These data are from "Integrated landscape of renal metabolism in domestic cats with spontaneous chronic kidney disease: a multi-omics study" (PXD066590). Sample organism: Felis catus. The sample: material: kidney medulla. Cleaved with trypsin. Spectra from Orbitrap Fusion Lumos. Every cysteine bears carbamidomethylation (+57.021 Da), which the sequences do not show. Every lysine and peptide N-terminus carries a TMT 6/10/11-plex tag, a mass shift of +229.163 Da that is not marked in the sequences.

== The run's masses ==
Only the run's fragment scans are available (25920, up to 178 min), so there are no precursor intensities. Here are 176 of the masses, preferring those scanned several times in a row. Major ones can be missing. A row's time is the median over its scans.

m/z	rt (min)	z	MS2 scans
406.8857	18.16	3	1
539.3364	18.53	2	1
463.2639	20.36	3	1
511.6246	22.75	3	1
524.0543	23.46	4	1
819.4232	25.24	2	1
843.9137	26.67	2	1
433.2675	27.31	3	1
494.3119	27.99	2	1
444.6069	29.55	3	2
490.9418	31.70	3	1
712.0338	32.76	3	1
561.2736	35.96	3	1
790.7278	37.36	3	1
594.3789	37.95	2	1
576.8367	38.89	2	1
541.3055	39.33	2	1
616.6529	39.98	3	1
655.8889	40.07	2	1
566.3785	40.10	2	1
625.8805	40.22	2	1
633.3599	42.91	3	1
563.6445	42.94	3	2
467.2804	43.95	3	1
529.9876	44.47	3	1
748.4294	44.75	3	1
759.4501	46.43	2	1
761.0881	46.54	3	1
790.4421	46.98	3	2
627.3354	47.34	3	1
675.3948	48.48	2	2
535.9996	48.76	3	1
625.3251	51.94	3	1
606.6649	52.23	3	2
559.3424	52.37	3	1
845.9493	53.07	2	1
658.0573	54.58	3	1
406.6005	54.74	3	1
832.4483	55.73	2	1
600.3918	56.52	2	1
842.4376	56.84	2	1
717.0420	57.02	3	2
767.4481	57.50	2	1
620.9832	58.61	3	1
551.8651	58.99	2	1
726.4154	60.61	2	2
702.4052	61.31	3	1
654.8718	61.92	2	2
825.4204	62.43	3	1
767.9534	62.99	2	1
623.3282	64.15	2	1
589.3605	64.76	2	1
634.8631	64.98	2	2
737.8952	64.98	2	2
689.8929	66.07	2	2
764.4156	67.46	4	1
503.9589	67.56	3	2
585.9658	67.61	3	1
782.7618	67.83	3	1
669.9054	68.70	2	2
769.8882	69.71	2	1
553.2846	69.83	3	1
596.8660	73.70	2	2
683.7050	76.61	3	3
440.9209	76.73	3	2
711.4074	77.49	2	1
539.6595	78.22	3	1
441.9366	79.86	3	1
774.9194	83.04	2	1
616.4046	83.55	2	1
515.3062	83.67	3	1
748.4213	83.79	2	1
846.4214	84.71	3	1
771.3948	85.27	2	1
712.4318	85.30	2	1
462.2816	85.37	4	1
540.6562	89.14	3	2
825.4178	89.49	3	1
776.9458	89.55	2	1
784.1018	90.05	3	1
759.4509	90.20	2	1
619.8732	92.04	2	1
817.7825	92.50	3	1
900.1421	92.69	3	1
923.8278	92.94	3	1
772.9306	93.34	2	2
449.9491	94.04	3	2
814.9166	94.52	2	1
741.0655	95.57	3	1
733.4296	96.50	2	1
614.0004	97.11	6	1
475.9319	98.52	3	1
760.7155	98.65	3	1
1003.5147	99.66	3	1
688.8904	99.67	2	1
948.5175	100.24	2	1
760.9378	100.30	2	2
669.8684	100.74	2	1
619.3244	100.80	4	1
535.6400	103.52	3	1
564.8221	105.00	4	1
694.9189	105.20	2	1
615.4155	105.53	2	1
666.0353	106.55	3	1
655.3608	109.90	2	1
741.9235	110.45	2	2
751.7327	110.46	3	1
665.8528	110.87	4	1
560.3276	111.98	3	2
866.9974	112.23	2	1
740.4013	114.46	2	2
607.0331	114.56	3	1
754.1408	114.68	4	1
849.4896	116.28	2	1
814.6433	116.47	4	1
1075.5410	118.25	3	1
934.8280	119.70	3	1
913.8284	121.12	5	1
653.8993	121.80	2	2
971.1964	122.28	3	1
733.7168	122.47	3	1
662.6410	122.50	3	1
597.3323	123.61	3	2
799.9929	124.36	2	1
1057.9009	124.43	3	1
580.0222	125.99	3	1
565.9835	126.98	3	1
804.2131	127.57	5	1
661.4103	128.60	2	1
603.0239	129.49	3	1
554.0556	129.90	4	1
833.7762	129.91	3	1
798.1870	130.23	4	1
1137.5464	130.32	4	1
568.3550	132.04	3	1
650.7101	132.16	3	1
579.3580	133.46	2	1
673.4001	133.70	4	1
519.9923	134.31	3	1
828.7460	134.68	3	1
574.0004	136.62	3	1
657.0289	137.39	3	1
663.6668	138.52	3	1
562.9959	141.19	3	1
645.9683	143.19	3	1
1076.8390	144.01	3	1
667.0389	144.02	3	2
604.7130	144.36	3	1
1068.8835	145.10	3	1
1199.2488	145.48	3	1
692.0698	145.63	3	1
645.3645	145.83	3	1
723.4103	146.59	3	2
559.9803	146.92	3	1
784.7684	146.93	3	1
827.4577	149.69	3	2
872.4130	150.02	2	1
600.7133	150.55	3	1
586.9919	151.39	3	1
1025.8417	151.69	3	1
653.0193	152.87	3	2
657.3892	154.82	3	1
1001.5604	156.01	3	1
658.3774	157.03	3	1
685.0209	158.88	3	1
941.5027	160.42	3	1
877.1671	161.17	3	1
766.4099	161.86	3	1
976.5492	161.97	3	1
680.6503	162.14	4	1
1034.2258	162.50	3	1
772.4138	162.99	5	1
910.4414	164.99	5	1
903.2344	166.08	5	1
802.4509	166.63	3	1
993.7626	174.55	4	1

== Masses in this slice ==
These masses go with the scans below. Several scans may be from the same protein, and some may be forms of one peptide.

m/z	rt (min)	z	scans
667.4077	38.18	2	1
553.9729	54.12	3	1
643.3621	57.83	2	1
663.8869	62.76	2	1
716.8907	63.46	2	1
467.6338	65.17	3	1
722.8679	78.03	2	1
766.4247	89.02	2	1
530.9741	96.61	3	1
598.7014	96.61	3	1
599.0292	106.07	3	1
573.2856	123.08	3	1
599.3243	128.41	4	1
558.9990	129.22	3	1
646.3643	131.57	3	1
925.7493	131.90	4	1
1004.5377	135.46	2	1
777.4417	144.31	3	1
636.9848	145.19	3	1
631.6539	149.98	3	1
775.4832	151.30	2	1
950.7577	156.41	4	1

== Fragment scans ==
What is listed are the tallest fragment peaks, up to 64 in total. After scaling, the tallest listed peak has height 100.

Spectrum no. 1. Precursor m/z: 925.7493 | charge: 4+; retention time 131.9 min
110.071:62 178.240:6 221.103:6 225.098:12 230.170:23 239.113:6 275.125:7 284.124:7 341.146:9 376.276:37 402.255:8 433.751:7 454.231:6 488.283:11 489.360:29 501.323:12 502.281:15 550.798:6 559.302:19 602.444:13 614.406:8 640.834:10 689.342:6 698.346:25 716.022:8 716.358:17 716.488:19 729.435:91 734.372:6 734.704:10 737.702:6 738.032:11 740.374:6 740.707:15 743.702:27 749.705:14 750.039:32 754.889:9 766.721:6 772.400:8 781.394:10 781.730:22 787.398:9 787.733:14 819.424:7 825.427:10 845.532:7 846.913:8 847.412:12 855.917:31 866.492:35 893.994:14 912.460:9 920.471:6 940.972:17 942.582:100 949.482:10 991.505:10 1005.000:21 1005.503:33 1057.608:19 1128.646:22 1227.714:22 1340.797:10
Matched peaks: y1 +K 376.276, y2 +L 489.360, y3 +L 602.444, y4 +N 716.488, y5 +E 845.532, y6 +P 942.582, y7 +D 1057.608, y8 +A 1128.646, y9 +V 1227.714, y10 +I 1340.797, b2 +TA 402.255, b3 +V 501.323, b4 +I 614.406, b5 +D 729.435, b6 +H 866.492, b6²⁺ 433.751, b7²⁺ +H 502.281, b8²⁺ +N 559.302, b9²⁺ +Y 640.834, b10²⁺ +D 698.346, b11²⁺ +I 754.889, b13²⁺ +SD 855.917, b14²⁺ +L 912.460, b15²⁺ +G 940.972, b16²⁺ +Q 1005.000, b17³⁺ +H 716.022, b18³⁺ +T 749.705, b19³⁺ +L 787.398, b10-H2O²⁺ 689.342, b13-H2O²⁺ 846.913, b13-NH3²⁺ 847.412, int HT-H2O 221.103, int HT 239.113, int HH 275.125, int ADP 284.124, int PEN 341.146, int PENL 454.231, immonium H 110.071, cleaved tag 230.170, b17³⁺+i 716.358, b18³⁺+i 750.039, b19³⁺+i 787.733, b16²⁺+i 1005.503
Candidate: TAVIDHHNYDISDLGQHTLIVADPENLLK
Conf.: 99%
From: Dolichyl-diphosphooligosaccharide--protein glycosyltransferase 48 kDa subunit (DDOST, A0ABI7ZZP4)

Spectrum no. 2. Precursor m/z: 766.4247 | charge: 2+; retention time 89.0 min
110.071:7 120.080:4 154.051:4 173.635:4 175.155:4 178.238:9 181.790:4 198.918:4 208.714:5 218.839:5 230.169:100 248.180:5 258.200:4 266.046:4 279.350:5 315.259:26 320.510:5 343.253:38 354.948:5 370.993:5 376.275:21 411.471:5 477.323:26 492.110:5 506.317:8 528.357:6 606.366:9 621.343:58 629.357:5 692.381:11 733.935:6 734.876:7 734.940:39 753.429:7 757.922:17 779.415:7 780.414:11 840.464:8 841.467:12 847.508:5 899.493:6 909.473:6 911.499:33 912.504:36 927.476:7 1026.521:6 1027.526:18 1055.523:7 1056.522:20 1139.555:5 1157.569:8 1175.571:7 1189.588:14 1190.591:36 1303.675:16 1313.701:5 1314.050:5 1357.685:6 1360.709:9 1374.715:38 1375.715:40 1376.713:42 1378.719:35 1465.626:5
Matched peaks: y1 +K 376.275, y2 +T 477.323, y5 +DTF 840.464, y6 +A 911.499, y7 +D 1026.521, y8 +Y 1189.588, b1 +I 343.253, b2 +Y 506.317, b3 +D 621.343, b4 +A 692.381, b7 +DTF 1055.523, a1 315.259, a7 1027.526, immonium F 120.080, cleaved tag 230.169, y6+i 912.504
Candidate: IYDADTFTK
Conf.: 99%
From: EF-hand domain-containing family member C2 (EFHC2, A0ABI7VU74)

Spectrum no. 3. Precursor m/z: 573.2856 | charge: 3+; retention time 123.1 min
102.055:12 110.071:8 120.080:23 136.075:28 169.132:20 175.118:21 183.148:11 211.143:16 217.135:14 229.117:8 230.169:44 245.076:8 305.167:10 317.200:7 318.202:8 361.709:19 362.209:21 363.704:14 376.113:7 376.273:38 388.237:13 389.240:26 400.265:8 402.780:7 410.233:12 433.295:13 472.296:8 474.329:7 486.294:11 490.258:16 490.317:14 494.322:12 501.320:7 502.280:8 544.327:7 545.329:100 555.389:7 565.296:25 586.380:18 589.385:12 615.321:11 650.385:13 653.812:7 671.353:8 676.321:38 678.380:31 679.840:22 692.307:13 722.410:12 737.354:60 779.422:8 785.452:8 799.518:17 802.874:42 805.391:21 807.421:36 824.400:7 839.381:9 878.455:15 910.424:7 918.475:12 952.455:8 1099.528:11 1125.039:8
Matched peaks: y1 +R 175.118, y4 +SID 490.258, y6 +GE 676.321, y7 +Y 839.381, y8 +A 910.424, b3 +FMG 565.296, b4 +I 678.380, b5 +E 807.421, b6 +A 878.455, a4 650.385, a5 779.422, immonium E 102.055, immonium F 120.080, immonium Y 136.075, cleaved tag 230.169
Candidate: FMGIEAYGESIDR selected as M+1
Conf.: 99%
From: Glycosyl hydrolase family 13 catalytic domain-containing protein (SLC3A1, A0ABI7XXP2)

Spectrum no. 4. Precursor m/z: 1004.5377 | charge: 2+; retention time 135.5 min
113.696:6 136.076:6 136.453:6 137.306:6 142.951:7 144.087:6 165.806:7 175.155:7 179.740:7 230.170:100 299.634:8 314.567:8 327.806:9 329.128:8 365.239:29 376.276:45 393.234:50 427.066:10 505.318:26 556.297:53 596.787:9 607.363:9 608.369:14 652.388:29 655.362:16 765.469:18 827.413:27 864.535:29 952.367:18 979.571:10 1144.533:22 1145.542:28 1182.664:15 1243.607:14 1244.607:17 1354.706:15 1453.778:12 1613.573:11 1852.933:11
Matched peaks: y1 +K 376.276, y2 +E 505.318, y3 +F 652.388, y4 +L 765.469, y5 +V 864.535, y6 +D 979.571, b1 +Y 393.234, b2 +Y 556.297, b3 +V 655.362, b5 +GD 827.413, b8 +TTD 1144.533, b9 +V 1243.607, a1 365.239, immonium Y 136.076, cleaved tag 230.170, b8+i 1145.542, b9+i 1244.607
Candidate: YYVGDTTDVLFEK
Conf.: 99%
From: 3-hydroxyanthranilate 3,4-dioxygenase (HAAO, A0ABI7XLV2)

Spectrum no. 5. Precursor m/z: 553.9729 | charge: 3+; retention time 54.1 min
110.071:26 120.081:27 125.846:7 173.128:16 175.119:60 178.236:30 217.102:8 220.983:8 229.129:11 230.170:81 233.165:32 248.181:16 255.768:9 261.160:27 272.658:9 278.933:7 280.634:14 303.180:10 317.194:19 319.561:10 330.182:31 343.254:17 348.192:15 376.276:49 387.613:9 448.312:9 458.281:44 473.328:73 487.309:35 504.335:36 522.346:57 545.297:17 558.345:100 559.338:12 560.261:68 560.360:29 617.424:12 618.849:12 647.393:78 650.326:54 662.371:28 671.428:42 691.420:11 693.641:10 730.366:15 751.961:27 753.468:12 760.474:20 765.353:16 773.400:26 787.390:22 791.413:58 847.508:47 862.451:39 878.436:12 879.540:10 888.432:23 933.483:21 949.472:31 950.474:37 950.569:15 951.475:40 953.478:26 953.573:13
Matched peaks: y1 +R 175.119, y2 +Q 303.180, y4 +PC 560.261, y4²⁺ 280.634, y6 +GL 730.366, y7 +G 787.390, y8 +T 888.432, b3 +GTV 487.309, b4 +A 558.345, b5 +I 671.428, cleaved tag 230.170
Candidate: GTVAITTGGLPCQR
Conf.: 99%
From: Macrophage stimulating 1 (MST1, A0ABI7ZL80)

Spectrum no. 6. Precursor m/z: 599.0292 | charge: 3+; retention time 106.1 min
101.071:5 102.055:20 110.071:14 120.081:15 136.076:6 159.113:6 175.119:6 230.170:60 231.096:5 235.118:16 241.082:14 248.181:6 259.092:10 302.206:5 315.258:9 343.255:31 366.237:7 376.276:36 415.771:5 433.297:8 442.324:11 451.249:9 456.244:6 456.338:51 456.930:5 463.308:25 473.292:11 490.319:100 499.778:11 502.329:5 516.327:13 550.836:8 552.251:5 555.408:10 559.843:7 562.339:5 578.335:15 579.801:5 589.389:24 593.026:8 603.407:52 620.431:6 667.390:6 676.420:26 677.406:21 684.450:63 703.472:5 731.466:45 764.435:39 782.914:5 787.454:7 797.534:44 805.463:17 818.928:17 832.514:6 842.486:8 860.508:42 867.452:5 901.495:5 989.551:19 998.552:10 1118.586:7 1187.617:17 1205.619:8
Matched peaks: y1 +K 376.276, y2 +S 463.308, y3 +N(deam) 578.335, y4 +V 677.406, y5 +S 764.435, y6 +H 901.495, y6²⁺ 451.249, y7 +P 998.552, y7²⁺ 499.778, b1 +I 343.255, b2 +V 442.324, b3 +L 555.408, b4 +E 684.450, b5 +L 797.534, b7²⁺ +PH 516.327, b8²⁺ +S 559.843, b8-H2O²⁺ 550.836, a1 315.258, precursor-H2O³⁺ 593.026, immonium E 102.055, immonium H 110.071, cleaved tag 230.170
Candidate: IVLELPHSVN(deam)SK
Conf.: 99%
From: Enoyl reductase (ER) domain-containing protein (ZADH2, A0ABI7X6C7)

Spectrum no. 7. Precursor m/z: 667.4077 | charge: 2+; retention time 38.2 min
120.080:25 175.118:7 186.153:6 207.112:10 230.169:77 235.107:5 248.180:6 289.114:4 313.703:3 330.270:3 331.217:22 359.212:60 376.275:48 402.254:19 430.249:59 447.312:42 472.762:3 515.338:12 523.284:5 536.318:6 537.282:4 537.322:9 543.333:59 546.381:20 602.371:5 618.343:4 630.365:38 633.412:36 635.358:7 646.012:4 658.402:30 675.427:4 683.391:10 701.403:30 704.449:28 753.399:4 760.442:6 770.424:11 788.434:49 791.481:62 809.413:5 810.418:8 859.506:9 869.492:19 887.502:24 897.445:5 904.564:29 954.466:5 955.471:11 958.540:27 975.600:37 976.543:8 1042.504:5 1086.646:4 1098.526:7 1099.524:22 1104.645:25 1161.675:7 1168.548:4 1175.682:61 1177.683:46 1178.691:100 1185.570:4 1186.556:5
Matched peaks: y1 +K 376.275, y2 +A 447.312, y3 +V 546.381, y4 +S 633.412, y5 +A 704.449, y6 +S 791.481, y7 +L 904.564, y8 +A 975.600, b1 +E 359.212, b2 +A 430.249, b3 +L 543.333, b4 +S 630.365, b5 +A 701.403, b6 +S 788.434, b7 +V 887.502, b8 +A 958.540, b5-H2O 683.391, b6-H2O 770.424, b7-H2O 869.492, a1 331.217, a2 402.254, a3 515.338, a4 602.371, a6 760.442, a7 859.506, precursor-H2O²⁺ 658.402, cleaved tag 230.169
Candidate: EALSASVAK
Conf.: 99%
From: Secreted phosphoprotein 24 (SPP2, A0ABI8A913)

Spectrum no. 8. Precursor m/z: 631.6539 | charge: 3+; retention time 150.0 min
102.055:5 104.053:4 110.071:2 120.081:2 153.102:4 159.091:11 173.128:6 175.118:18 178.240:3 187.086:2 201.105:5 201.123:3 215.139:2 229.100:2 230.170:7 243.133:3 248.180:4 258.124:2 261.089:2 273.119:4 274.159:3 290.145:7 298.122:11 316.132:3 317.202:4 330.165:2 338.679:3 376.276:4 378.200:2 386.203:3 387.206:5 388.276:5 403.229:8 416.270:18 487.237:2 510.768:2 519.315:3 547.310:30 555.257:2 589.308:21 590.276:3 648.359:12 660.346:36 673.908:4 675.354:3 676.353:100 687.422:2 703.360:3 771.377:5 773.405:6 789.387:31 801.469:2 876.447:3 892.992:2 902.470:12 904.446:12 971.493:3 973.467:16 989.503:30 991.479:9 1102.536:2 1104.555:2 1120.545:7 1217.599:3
Matched peaks: y1 +R 175.118, y2 +D 290.145, y3 +L 403.229, y4 +W 589.308, y5 +A 660.346, y6 +E 789.387, y7 +L 902.470, y8 +S 989.503, y9 +M 1120.545, y10 +P 1217.599, b1 +S 317.202, b2 +V 416.270, b3 +M 547.310, b4 +E 676.353, b5 +P 773.405, b6 +M 904.446, b7 +S 991.479, b8 +L 1104.555, y2-NH3 273.119, y3-NH3 386.203, y6-H2O 771.377, y8-H2O 971.493, y9-H2O 1102.536, b7-H2O 973.467, a2 388.276, a3 519.315, a4 648.359, a6 876.447, int SL-CO 173.128, int PM-CO 201.105, int SL 201.123, int LE-CO 215.139, int PM 229.100, int LE 243.133, int AW 258.124, int ME 261.089, int PMS-H2O 298.122, int PMS 316.132, int SLE 330.165, immonium E 102.055, immonium M 104.053, immonium W 159.091, cleaved tag 230.170
Candidate: SVMEPMSLEAWLDR
Conf.: 99%
From: 3-hydroxyanthranilate 3,4-dioxygenase (HAAO, A0ABI7XLV2)

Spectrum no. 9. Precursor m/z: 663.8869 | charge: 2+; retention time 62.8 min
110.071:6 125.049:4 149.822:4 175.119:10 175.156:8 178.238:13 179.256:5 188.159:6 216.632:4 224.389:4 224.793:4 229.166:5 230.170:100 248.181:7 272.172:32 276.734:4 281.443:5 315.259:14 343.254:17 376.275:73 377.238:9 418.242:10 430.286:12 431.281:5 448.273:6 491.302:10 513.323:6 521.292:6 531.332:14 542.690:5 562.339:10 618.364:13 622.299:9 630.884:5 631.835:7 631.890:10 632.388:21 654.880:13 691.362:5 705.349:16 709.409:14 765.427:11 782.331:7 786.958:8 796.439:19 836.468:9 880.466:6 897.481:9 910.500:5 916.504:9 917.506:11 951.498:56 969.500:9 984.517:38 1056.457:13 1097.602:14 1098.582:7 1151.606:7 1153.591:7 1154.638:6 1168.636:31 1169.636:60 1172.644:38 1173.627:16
Matched peaks: y1 +K 376.275, y2 +D 491.302, y3 +A 562.339, y4 +F 709.409, y5 +S 796.439, y6 +T 897.481, y7 +S 984.517, b1 +L 343.254, b2 +S 430.286, b3 +T 531.332, b4 +S 618.364, b5 +F 765.427, b6 +A 836.468, b7 +D 951.498, y6-NH3 880.466, b3-H2O 513.323, a1 315.259, precursor-H2O²⁺ 654.880, cleaved tag 230.170
Candidate: LSTSFADK
Conf.: 98%
From: Glycosyl hydrolase family 13 catalytic domain-containing protein (SLC3A1, A0ABI7XXP2)

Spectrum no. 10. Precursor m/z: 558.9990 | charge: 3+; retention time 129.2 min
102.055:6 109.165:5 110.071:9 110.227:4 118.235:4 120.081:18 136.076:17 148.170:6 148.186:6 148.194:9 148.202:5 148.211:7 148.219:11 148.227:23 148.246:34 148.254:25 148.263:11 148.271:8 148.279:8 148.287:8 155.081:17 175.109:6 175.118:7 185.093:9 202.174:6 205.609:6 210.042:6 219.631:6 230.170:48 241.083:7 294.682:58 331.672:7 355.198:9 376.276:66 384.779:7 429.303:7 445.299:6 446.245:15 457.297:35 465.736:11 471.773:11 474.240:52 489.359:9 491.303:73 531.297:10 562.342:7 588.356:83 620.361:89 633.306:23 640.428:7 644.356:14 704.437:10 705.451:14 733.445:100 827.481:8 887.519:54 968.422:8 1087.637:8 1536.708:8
Matched peaks: y1 +K 376.276, y2 +D 491.303, y3 +P 588.356, y3²⁺ 294.682, y7²⁺ 471.773, b2 +NL 457.297, b3 +Y 620.361, b4 +L 733.445, b6 +PG 887.519, b8 +LS 1087.637, y6-H2O 827.481, a2 429.303, a4 705.451, int PG 155.081, int SP 185.093, int PGLS 355.198, immonium Y 136.076, cleaved tag 230.170
Candidate: NLYLPGLSPDK
Conf.: 99%
From: Secreted phosphoprotein 24 (SPP2, A0ABI8A913)

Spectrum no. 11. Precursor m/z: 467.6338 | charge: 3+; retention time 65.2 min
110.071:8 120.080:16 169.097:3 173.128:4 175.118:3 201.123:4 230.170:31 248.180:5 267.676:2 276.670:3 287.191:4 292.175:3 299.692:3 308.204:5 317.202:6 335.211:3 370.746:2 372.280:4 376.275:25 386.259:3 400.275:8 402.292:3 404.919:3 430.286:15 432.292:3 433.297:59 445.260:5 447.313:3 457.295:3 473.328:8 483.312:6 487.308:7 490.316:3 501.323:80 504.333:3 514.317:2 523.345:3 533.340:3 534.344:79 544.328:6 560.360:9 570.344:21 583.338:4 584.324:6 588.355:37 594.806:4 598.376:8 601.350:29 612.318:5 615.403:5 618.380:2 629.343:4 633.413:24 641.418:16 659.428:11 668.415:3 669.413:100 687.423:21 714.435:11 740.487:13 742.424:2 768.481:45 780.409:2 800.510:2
Matched peaks: y1 +K 376.275, y2 +G 433.297, y3 +T 534.344, y3²⁺ 267.676, y4 +V 633.413, b1 +S 317.202, b2 +L 430.286, b3 +A 501.323, b4 +P 598.376, b5 +A 669.413, b6 +V 768.481, y4-H2O 615.403, y4-H2O²⁺ 308.204, b3-H2O 483.312, a2 402.292, a3 473.328, a5 641.418, a6 740.487, int AP 169.097, int VT-CO 173.128, int VT 201.123, cleaved tag 230.170
Candidate: SLAPAVVTGK
Conf.: 99%
From: Aquaporin-2 (AQP2, A0ABI8A8N2)

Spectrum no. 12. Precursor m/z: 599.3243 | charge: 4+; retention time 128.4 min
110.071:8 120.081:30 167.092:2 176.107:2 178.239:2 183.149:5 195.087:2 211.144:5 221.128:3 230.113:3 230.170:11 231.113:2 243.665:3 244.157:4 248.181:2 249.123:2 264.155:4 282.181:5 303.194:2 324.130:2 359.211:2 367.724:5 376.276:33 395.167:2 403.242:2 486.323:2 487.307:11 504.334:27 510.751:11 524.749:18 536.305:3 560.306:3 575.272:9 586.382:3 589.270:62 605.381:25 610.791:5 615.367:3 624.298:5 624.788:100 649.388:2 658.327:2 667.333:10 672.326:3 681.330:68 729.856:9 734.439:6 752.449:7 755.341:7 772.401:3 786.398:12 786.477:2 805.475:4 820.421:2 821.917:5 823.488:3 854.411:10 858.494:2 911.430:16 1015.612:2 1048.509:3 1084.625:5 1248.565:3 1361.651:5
Matched peaks: y1 +K 376.276, y2 +Q 504.334, y3 +T 605.381, y3²⁺ 303.194, y4 +F 752.449, y5 +A 823.488, b3 +FSC 624.298, b4 +M 755.341, b5 +V 854.411, b6 +G 911.430, b7²⁺ +H 524.749, b8²⁺ +E 589.270, b9 +A 1248.565, b9²⁺ 624.788, b10 +L 1361.651, b10²⁺ 681.330, b11²⁺ +P 729.856, b12²⁺ +L 786.398, b13²⁺ +A 821.917, y2-H2O 486.323, y2-NH3 487.307, y2-NH3²⁺ 244.157, y4-H2O 734.439, y4-H2O²⁺ 367.724, y5-H2O 805.475, y5-H2O²⁺ 403.242, y7-H2O 1015.612, b10-H2O²⁺ 672.326, int GH-CO 167.092, int LP-CO 183.149, int GH 195.087, int LP 211.144, int FT-CO 221.128, int TQ 230.113, int FT-H2O 231.113, int FT 249.123, int ALP 282.181, int GHE 324.130, int GHEA 395.167, immonium H 110.071, immonium F 120.081, cleaved tag 230.170
Candidate: FSCMVGHEALPLAFTQK
Conf.: 99%
From: IgA constant region (A0A291NGR8)

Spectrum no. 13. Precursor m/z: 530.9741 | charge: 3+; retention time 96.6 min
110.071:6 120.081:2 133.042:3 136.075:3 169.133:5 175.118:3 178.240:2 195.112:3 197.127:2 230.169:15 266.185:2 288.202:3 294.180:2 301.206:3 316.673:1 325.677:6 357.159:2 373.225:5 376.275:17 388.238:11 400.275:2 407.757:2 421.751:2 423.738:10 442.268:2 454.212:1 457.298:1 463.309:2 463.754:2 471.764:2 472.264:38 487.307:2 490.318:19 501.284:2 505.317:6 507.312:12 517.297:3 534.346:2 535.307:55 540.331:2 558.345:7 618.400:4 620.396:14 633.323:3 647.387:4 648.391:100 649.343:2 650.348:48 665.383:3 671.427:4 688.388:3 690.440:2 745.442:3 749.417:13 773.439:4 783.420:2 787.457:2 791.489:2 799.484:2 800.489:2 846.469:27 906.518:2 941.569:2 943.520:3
Matched peaks: y1 +K 376.275, y2 +N 490.318, y3 +C 650.348, y3²⁺ 325.677, y4 +V 749.417, y5 +P 846.469, y5²⁺ 423.738, y6 +P 943.520, y6²⁺ 472.264, b1 +A 301.206, b2 +S 388.238, b3 +F 535.307, b4 +L 648.391, b5 +P 745.442, b7 +PV 941.569, y3-NH3 633.323, y6-NH3²⁺ 463.754, b3-H2O 517.297, a3 507.312, a4 620.396, int PV-CO 169.133, int PP 195.112, int PV 197.127, int PPV 294.180, int PVC 357.159, int PPVC 454.212, immonium F 120.081, immonium C(cam) 133.042, cleaved tag 230.169
Candidate: ASFLPPVCNK
Conf.: 99%
From: 3-hydroxyanthranilate 3,4-dioxygenase (HAAO, A0ABI7XLV2)

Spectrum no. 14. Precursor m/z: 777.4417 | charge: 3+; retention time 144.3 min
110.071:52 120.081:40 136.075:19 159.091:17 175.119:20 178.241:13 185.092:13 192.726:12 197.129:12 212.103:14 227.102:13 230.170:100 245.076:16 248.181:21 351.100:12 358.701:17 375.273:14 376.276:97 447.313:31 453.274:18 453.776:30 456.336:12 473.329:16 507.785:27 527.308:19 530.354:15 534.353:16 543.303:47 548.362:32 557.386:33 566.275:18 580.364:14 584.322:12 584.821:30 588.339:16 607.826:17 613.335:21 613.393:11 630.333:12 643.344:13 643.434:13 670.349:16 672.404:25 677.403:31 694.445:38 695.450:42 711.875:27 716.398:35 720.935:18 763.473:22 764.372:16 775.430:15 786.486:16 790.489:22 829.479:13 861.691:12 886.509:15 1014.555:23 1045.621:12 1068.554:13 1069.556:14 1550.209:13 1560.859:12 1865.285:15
Matched peaks: y1 +K 376.276, y2 +A 447.313, y3 +T 548.362, y4 +E 677.403, y5 +I 790.489, b3 +MVQ 588.339, b4 +Q 716.398, b5 +L 829.479, b6 +G 886.509, b7 +Q 1014.555, y3-H2O 530.354, cleaved tag 230.170
Candidate: MVQQLGQAEAAALIETAK
Conf.: 99%
From: ATP binding cassette subfamily C member 4 (ABCC4, A0ABI7XUL4)

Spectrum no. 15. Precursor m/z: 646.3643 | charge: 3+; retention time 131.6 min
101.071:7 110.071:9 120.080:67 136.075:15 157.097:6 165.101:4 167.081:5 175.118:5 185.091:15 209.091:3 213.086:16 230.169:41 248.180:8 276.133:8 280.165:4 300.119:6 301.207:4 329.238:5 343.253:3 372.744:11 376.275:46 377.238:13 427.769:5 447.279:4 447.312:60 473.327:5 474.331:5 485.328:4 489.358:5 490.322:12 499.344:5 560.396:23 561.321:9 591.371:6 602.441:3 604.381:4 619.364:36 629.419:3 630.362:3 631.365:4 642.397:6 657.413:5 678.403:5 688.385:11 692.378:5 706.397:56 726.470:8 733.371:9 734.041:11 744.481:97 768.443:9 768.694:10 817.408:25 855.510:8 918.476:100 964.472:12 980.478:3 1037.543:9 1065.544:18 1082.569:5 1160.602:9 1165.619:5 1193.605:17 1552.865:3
Matched peaks: y1 +K 376.275, y2 +A 447.312, y3 +I 560.396, y5 +PS 744.481, y5²⁺ 372.744, b1 +F 377.238, b2 +L 490.322, b3 +E 619.364, b4 +S 706.397, b6 +PD 918.476, b7 +F 1065.544, b8 +Q 1193.605, y4-H2O 629.419, y5-H2O 726.470, y6-NH3 855.510, y6-H2O²⁺ 427.769, b4-H2O 688.385, a3 591.371, a4 678.403, a7 1037.543, int SP-CO 157.097, int SP-H2O 167.081, int SP 185.091, int PD 213.086, int FQ 276.133, int SPD 300.119, immonium Q 101.071, immonium F 120.080, cleaved tag 230.169
Candidate: FLESPDFQPSIAK
Conf.: 99%
From: Serine/threonine-protein phosphatase 2A 56 kDa regulatory subunit (PPP2R5A, A0ABI7W6Y6)

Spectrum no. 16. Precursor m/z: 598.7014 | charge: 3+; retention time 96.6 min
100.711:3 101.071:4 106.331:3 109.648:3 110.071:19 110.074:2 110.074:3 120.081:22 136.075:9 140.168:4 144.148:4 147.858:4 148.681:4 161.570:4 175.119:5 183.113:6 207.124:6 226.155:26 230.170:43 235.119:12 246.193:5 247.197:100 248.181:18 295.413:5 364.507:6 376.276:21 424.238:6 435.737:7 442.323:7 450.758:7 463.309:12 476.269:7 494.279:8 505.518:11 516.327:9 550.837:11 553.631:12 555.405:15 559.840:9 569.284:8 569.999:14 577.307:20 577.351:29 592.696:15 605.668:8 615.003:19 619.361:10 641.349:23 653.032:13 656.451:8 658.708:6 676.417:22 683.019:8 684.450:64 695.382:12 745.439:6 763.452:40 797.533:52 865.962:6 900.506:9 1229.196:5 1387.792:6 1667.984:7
Against scan 6, the neutral mass is about 0.98 Da lighter. Shared peaks include scan 6's b2, b3, b4, b5, b7²⁺, b8²⁺, y1 and y2. Moved by the same mass, divided by the ion's charge: scan 6's y3 to 577.351, y4 to 676.417, y5 to 763.452, y6 to 900.506, y6²⁺ to 450.758.
Matched peaks: y1 +K 376.276, y2 +S 463.309, y3 +N 577.351, y4 +V 676.417, y5 +S 763.452, y6 +H 900.506, y6²⁺ 450.758, b2 +IV 442.323, b3 +L 555.405, b4 +E 684.450, b5 +L 797.533, b7²⁺ +PH 516.327, b8²⁺ +S 559.840, y5-H2O 745.439, b8-H2O²⁺ 550.837, a4 656.451, precursor-H2O³⁺ 592.696, int PH-CO 207.124, int PH 235.119, immonium H 110.071, cleaved tag 230.170
Candidate: IVLELPHSVNSK
Conf.: 99%
From: Enoyl reductase (ER) domain-containing protein (ZADH2, A0ABI7X6C7)

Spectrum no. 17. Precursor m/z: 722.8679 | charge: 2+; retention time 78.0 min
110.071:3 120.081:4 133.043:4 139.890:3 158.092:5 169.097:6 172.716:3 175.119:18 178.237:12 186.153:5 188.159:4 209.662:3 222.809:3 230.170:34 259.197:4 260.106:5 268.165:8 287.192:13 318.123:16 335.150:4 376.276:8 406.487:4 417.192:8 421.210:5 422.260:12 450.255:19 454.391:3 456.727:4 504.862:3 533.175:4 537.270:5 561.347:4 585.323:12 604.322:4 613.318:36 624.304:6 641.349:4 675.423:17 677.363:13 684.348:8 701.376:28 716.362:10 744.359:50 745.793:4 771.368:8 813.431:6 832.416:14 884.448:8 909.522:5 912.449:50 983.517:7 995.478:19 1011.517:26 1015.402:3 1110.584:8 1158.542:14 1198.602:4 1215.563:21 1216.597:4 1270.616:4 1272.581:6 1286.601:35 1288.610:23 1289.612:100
Matched peaks: y1 +R 175.119, y2 +C 335.150, y5 +AVV 604.322, y6 +P 701.376, y7 +M 832.416, y8 +Y 995.478, y9 +Y 1158.542, b1 +G 287.192, b2 +Y 450.255, b3 +Y 613.318, b4 +M 744.359, b6 +PA 912.449, b7 +V 1011.517, b8 +V 1110.584, b9 +C 1270.616, y1-NH3 158.092, y2-NH3 318.123, y3-NH3 417.192, y6-NH3 684.348, a1 259.197, a2 422.260, a3 585.323, a4 716.362, a6 884.448, a7 983.517, int PA 169.097, int VC 260.106, int PAV 268.165, immonium C(cam) 133.043, cleaved tag 230.170
Candidate: GYYMPAVVCR
Conf.: 99%
From: Secreted phosphoprotein 24 (SPP2, A0ABI8A913)

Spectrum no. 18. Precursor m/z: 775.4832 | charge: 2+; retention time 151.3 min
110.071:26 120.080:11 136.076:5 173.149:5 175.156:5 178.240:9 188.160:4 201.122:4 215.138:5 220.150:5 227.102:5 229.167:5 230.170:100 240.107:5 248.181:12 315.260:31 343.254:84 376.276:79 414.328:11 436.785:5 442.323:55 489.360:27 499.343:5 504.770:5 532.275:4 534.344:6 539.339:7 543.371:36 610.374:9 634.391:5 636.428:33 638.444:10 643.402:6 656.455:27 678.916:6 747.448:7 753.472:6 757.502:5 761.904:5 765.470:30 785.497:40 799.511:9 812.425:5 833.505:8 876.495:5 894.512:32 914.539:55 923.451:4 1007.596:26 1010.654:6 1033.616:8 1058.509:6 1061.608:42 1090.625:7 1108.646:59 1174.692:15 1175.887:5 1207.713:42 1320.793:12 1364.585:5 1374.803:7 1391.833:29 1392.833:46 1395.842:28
Matched peaks: y1 +K 376.276, y2 +L 489.360, y3 +F 636.428, y4 +E 765.470, y5 +E 894.512, y6 +L 1007.596, y7 +T 1108.646, y8 +V 1207.713, b1 +L 343.254, b2 +V 442.323, b3 +T 543.371, b4 +L 656.455, b5 +E 785.497, b6 +E 914.539, b7 +F 1061.608, b8 +L 1174.692, y5-H2O 876.495, y7-H2O 1090.625, b4-H2O 638.444, a1 315.260, a2 414.328, a5 757.502, a7 1033.616, int VT 201.122, int TL 215.138, immonium F 120.080, cleaved tag 230.170
Candidate: LVTLEEFLK
Conf.: 99%
From: EF-hand domain-containing protein (NUCB2, A0ABI7XS89)

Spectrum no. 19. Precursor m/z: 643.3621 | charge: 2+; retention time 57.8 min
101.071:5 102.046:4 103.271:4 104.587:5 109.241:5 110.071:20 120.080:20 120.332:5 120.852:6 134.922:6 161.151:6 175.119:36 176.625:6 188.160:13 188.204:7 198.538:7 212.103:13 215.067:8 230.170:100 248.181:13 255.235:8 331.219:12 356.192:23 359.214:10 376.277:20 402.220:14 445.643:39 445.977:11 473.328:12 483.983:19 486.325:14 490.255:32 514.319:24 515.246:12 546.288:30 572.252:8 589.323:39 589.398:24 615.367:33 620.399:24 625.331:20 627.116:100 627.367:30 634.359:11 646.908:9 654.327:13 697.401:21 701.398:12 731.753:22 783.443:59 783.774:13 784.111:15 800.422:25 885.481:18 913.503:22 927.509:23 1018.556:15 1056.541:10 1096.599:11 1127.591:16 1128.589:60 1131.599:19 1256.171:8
Matched peaks: y1 +R 175.119, y6 697.401, y8 +MV 927.509, b1 +E 359.214, b2 +M 490.255, b3 +V 589.323, b5 +PN 800.422, b6 +I 913.503, y3-NH3 356.192, a1 331.219, precursor-H2O²⁺ 634.359, cleaved tag 230.170
Candidate: EMVPNIPTR
Conf.: 80%
Not ruled out: other, 20%
From: Glycosyl hydrolase family 13 catalytic domain-containing protein (SLC3A1, A0ABI7XXP2), if the peptide is right

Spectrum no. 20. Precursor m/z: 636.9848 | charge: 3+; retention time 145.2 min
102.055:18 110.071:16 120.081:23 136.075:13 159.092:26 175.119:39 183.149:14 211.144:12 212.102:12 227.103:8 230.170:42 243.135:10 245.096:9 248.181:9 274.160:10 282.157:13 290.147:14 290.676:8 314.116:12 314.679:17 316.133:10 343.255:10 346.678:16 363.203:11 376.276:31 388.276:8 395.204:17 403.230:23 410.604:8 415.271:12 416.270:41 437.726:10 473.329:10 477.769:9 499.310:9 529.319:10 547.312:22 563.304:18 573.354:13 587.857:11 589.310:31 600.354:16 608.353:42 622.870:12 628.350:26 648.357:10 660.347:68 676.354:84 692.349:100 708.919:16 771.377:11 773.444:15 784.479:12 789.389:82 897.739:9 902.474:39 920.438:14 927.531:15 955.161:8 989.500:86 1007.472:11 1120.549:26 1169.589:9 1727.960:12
Relative to scan 8, this peptide measures about 15.99 Da heavier. The peaks in common include that scan's b2, y1, y2, y3, y4, y5, y7 and y8. Shifted by that mass: that scan's b3 to 563.304, b4 to 692.349, b6 to 920.438, b7 to 1007.472, b8 to 1120.549.
Matched peaks: y1 +R 175.119, y2 +D 290.147, y3 +L 403.230, y4 +W 589.310, y5 +A 660.347, y7 +LE 902.474, y8 +S 989.500, b2 +SV 416.270, b3 +M(ox) 563.304, b4 +E 692.349, b6 +PM 920.438, b7 +S 1007.472, b8 +L 1120.549, b3-CH4SO 499.310, b4-CH4SO 628.350, a2 388.276, int EP 227.103, int LE 243.135, int PMS 316.133, immonium E 102.055, immonium W 159.092, cleaved tag 230.170
Candidate: SVM(ox)EPMSLEAWLDR
Conf.: 95%
From: 3-hydroxyanthranilate 3,4-dioxygenase (HAAO, A0ABI7XLV2)

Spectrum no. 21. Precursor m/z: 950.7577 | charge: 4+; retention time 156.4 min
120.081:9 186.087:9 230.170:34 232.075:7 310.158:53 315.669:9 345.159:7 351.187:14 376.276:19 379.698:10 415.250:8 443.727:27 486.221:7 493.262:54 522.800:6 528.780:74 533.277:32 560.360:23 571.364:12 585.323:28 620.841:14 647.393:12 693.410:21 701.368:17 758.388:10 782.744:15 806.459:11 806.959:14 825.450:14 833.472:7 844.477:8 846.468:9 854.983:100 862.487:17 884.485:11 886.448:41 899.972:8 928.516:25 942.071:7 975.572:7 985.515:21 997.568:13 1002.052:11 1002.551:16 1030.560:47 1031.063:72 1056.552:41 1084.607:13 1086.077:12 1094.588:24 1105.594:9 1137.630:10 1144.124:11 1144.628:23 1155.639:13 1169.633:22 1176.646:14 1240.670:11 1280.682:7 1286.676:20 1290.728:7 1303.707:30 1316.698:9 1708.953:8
Matched peaks: y1 +K 376.276, y3 +PS 560.360, y4 +S 647.393, y5 +W 833.472, y10²⁺ 693.410, y12²⁺ +PE 806.459, y13 +P 1708.953, y13²⁺ 854.983, y14²⁺ +F 928.516, y15²⁺ +F 1002.052, y16²⁺ +G 1030.560, y17²⁺ +Q 1094.588, y18²⁺ +V 1144.124, y20²⁺ +CL 1280.682, b3 +TSD 533.277, b5 +PA 701.368, b6 +G 758.388, b7 +Q 886.448, b8 +V 985.515, b9 +A 1056.552, b10 +I 1169.633, b11 +A 1240.670, y13-NH3²⁺ 846.468, y17-NH3²⁺ 1086.077, int GQ 186.087, int AC 232.075, int IAC 345.159, immonium F 120.081, cleaved tag 230.170, y12²⁺+i 806.959, y15²⁺+i 1002.551, y16²⁺+i 1031.063, y18²⁺+i 1144.628
Candidate: TSDPAGQVAIACLVQGFFPPEPVRVTWSPSK
Conf.: 99%
From: IgA constant region (A0A291NGR8)

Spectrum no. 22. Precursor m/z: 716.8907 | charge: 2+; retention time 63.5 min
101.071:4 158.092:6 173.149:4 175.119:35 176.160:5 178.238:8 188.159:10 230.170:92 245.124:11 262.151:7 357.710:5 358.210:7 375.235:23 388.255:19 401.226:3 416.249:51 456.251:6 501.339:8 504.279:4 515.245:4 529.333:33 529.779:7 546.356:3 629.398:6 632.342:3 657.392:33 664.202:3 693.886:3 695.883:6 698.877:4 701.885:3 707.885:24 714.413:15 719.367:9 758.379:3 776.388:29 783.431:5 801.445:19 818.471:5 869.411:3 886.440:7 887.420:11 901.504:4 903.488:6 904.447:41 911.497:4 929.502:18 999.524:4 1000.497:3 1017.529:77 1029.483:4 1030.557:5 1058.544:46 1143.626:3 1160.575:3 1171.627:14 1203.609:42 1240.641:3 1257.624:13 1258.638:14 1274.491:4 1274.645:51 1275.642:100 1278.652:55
Matched peaks: y1 +R 175.119, y2 +S 262.151, y3 +L 375.235, y4 +E 504.279, y5 +Q 632.342, y6 +S 719.367, y7 +G 776.388, y8 +Q 904.447, y9 +L 1017.529, b1 +W 416.249, b2 +L 529.333, b3 +Q 657.392, b4 +G 714.413, b5 +S 801.445, b6 +Q 929.502, b7 +E 1058.544, b8 +L 1171.627, y1-NH3 158.092, y2-NH3 245.124, y3-NH3 358.210, y7-H2O 758.379, y8-H2O 886.440, y8-NH3 887.420, y9-H2O 999.524, y9-NH3 1000.497, b5-H2O 783.431, b6-H2O 911.497, b9-H2O 1240.641, a1 388.255, a2 501.339, a3 629.398, a6 901.504, a7 1030.557, precursor-H2O²⁺ 707.885, immonium Q 101.071, cleaved tag 230.170
Candidate: WLQGSQELSR
Conf.: 99%
From: IgA constant region (A0A291NGR8)

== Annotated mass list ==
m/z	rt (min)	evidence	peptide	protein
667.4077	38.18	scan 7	EALSASVAK	SPP2
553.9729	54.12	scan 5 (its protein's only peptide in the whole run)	GTVAITTGGLPCQR	MST1 (rests on one peptide)
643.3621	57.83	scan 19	EMVPNIPTR (uncertain)	SLC3A1, if the peptide is right
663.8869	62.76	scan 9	LSTSFADK	SLC3A1
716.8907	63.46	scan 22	WLQGSQELSR	IgA constant region (A0A291NGR8)
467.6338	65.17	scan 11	SLAPAVVTGK	AQP2
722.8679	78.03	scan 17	GYYMPAVVCR	SPP2
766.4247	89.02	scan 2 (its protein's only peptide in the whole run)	IYDADTFTK	EFHC2 (rests on one peptide)
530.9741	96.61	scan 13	ASFLPPVCNK	HAAO
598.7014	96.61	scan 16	IVLELPHSVNSK	ZADH2
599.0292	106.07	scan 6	IVLELPHSVN(deam)SK	ZADH2
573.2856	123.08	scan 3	FMGIEAYGESIDR selected as M+1	SLC3A1
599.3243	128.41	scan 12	FSCMVGHEALPLAFTQK	IgA constant region (A0A291NGR8)
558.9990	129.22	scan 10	NLYLPGLSPDK	SPP2
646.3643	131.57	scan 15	FLESPDFQPSIAK	PPP2R5A
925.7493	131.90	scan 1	TAVIDHHNYDISDLGQHTLIVADPENLLK	DDOST
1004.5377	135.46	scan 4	YYVGDTTDVLFEK	HAAO
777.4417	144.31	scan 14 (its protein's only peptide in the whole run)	MVQQLGQAEAAALIETAK	ABCC4 (rests on one peptide)
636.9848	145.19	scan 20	SVM(ox)EPMSLEAWLDR	HAAO
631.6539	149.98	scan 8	SVMEPMSLEAWLDR	HAAO
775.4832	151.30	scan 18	LVTLEEFLK	NUCB2
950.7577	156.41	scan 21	TSDPAGQVAIACLVQGFFPPEPVRVTWSPSK	IgA constant region (A0A291NGR8)

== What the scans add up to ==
- Scans 3 and 9: 2 peptides of Glycosyl hydrolase family 13 catalytic domain-containing protein (SLC3A1, A0ABI7XXP2). These scans cover residues 376-388 and 618-625 of its 681 residues. Scan 19 may belong here too.
- Scans 4, 8, 13 and 20: 3 peptides of 3-hydroxyanthranilate 3,4-dioxygenase (HAAO, A0ABI7XLV2). These scans cover residues 16-25, 118-130 and 176-189 of its 261 residues.
- Scans 7, 10 and 17: 3 peptides of Secreted phosphoprotein 24 (SPP2, A0ABI8A913). These scans cover residues 76-84, 142-151 and 195-205 of its 243 residues.
- Scans 12, 21 and 22: 3 peptides of IgA constant region (A0A291NGR8). These scans cover residues 56-86, 296-305 and 343-359 of its 385 residues.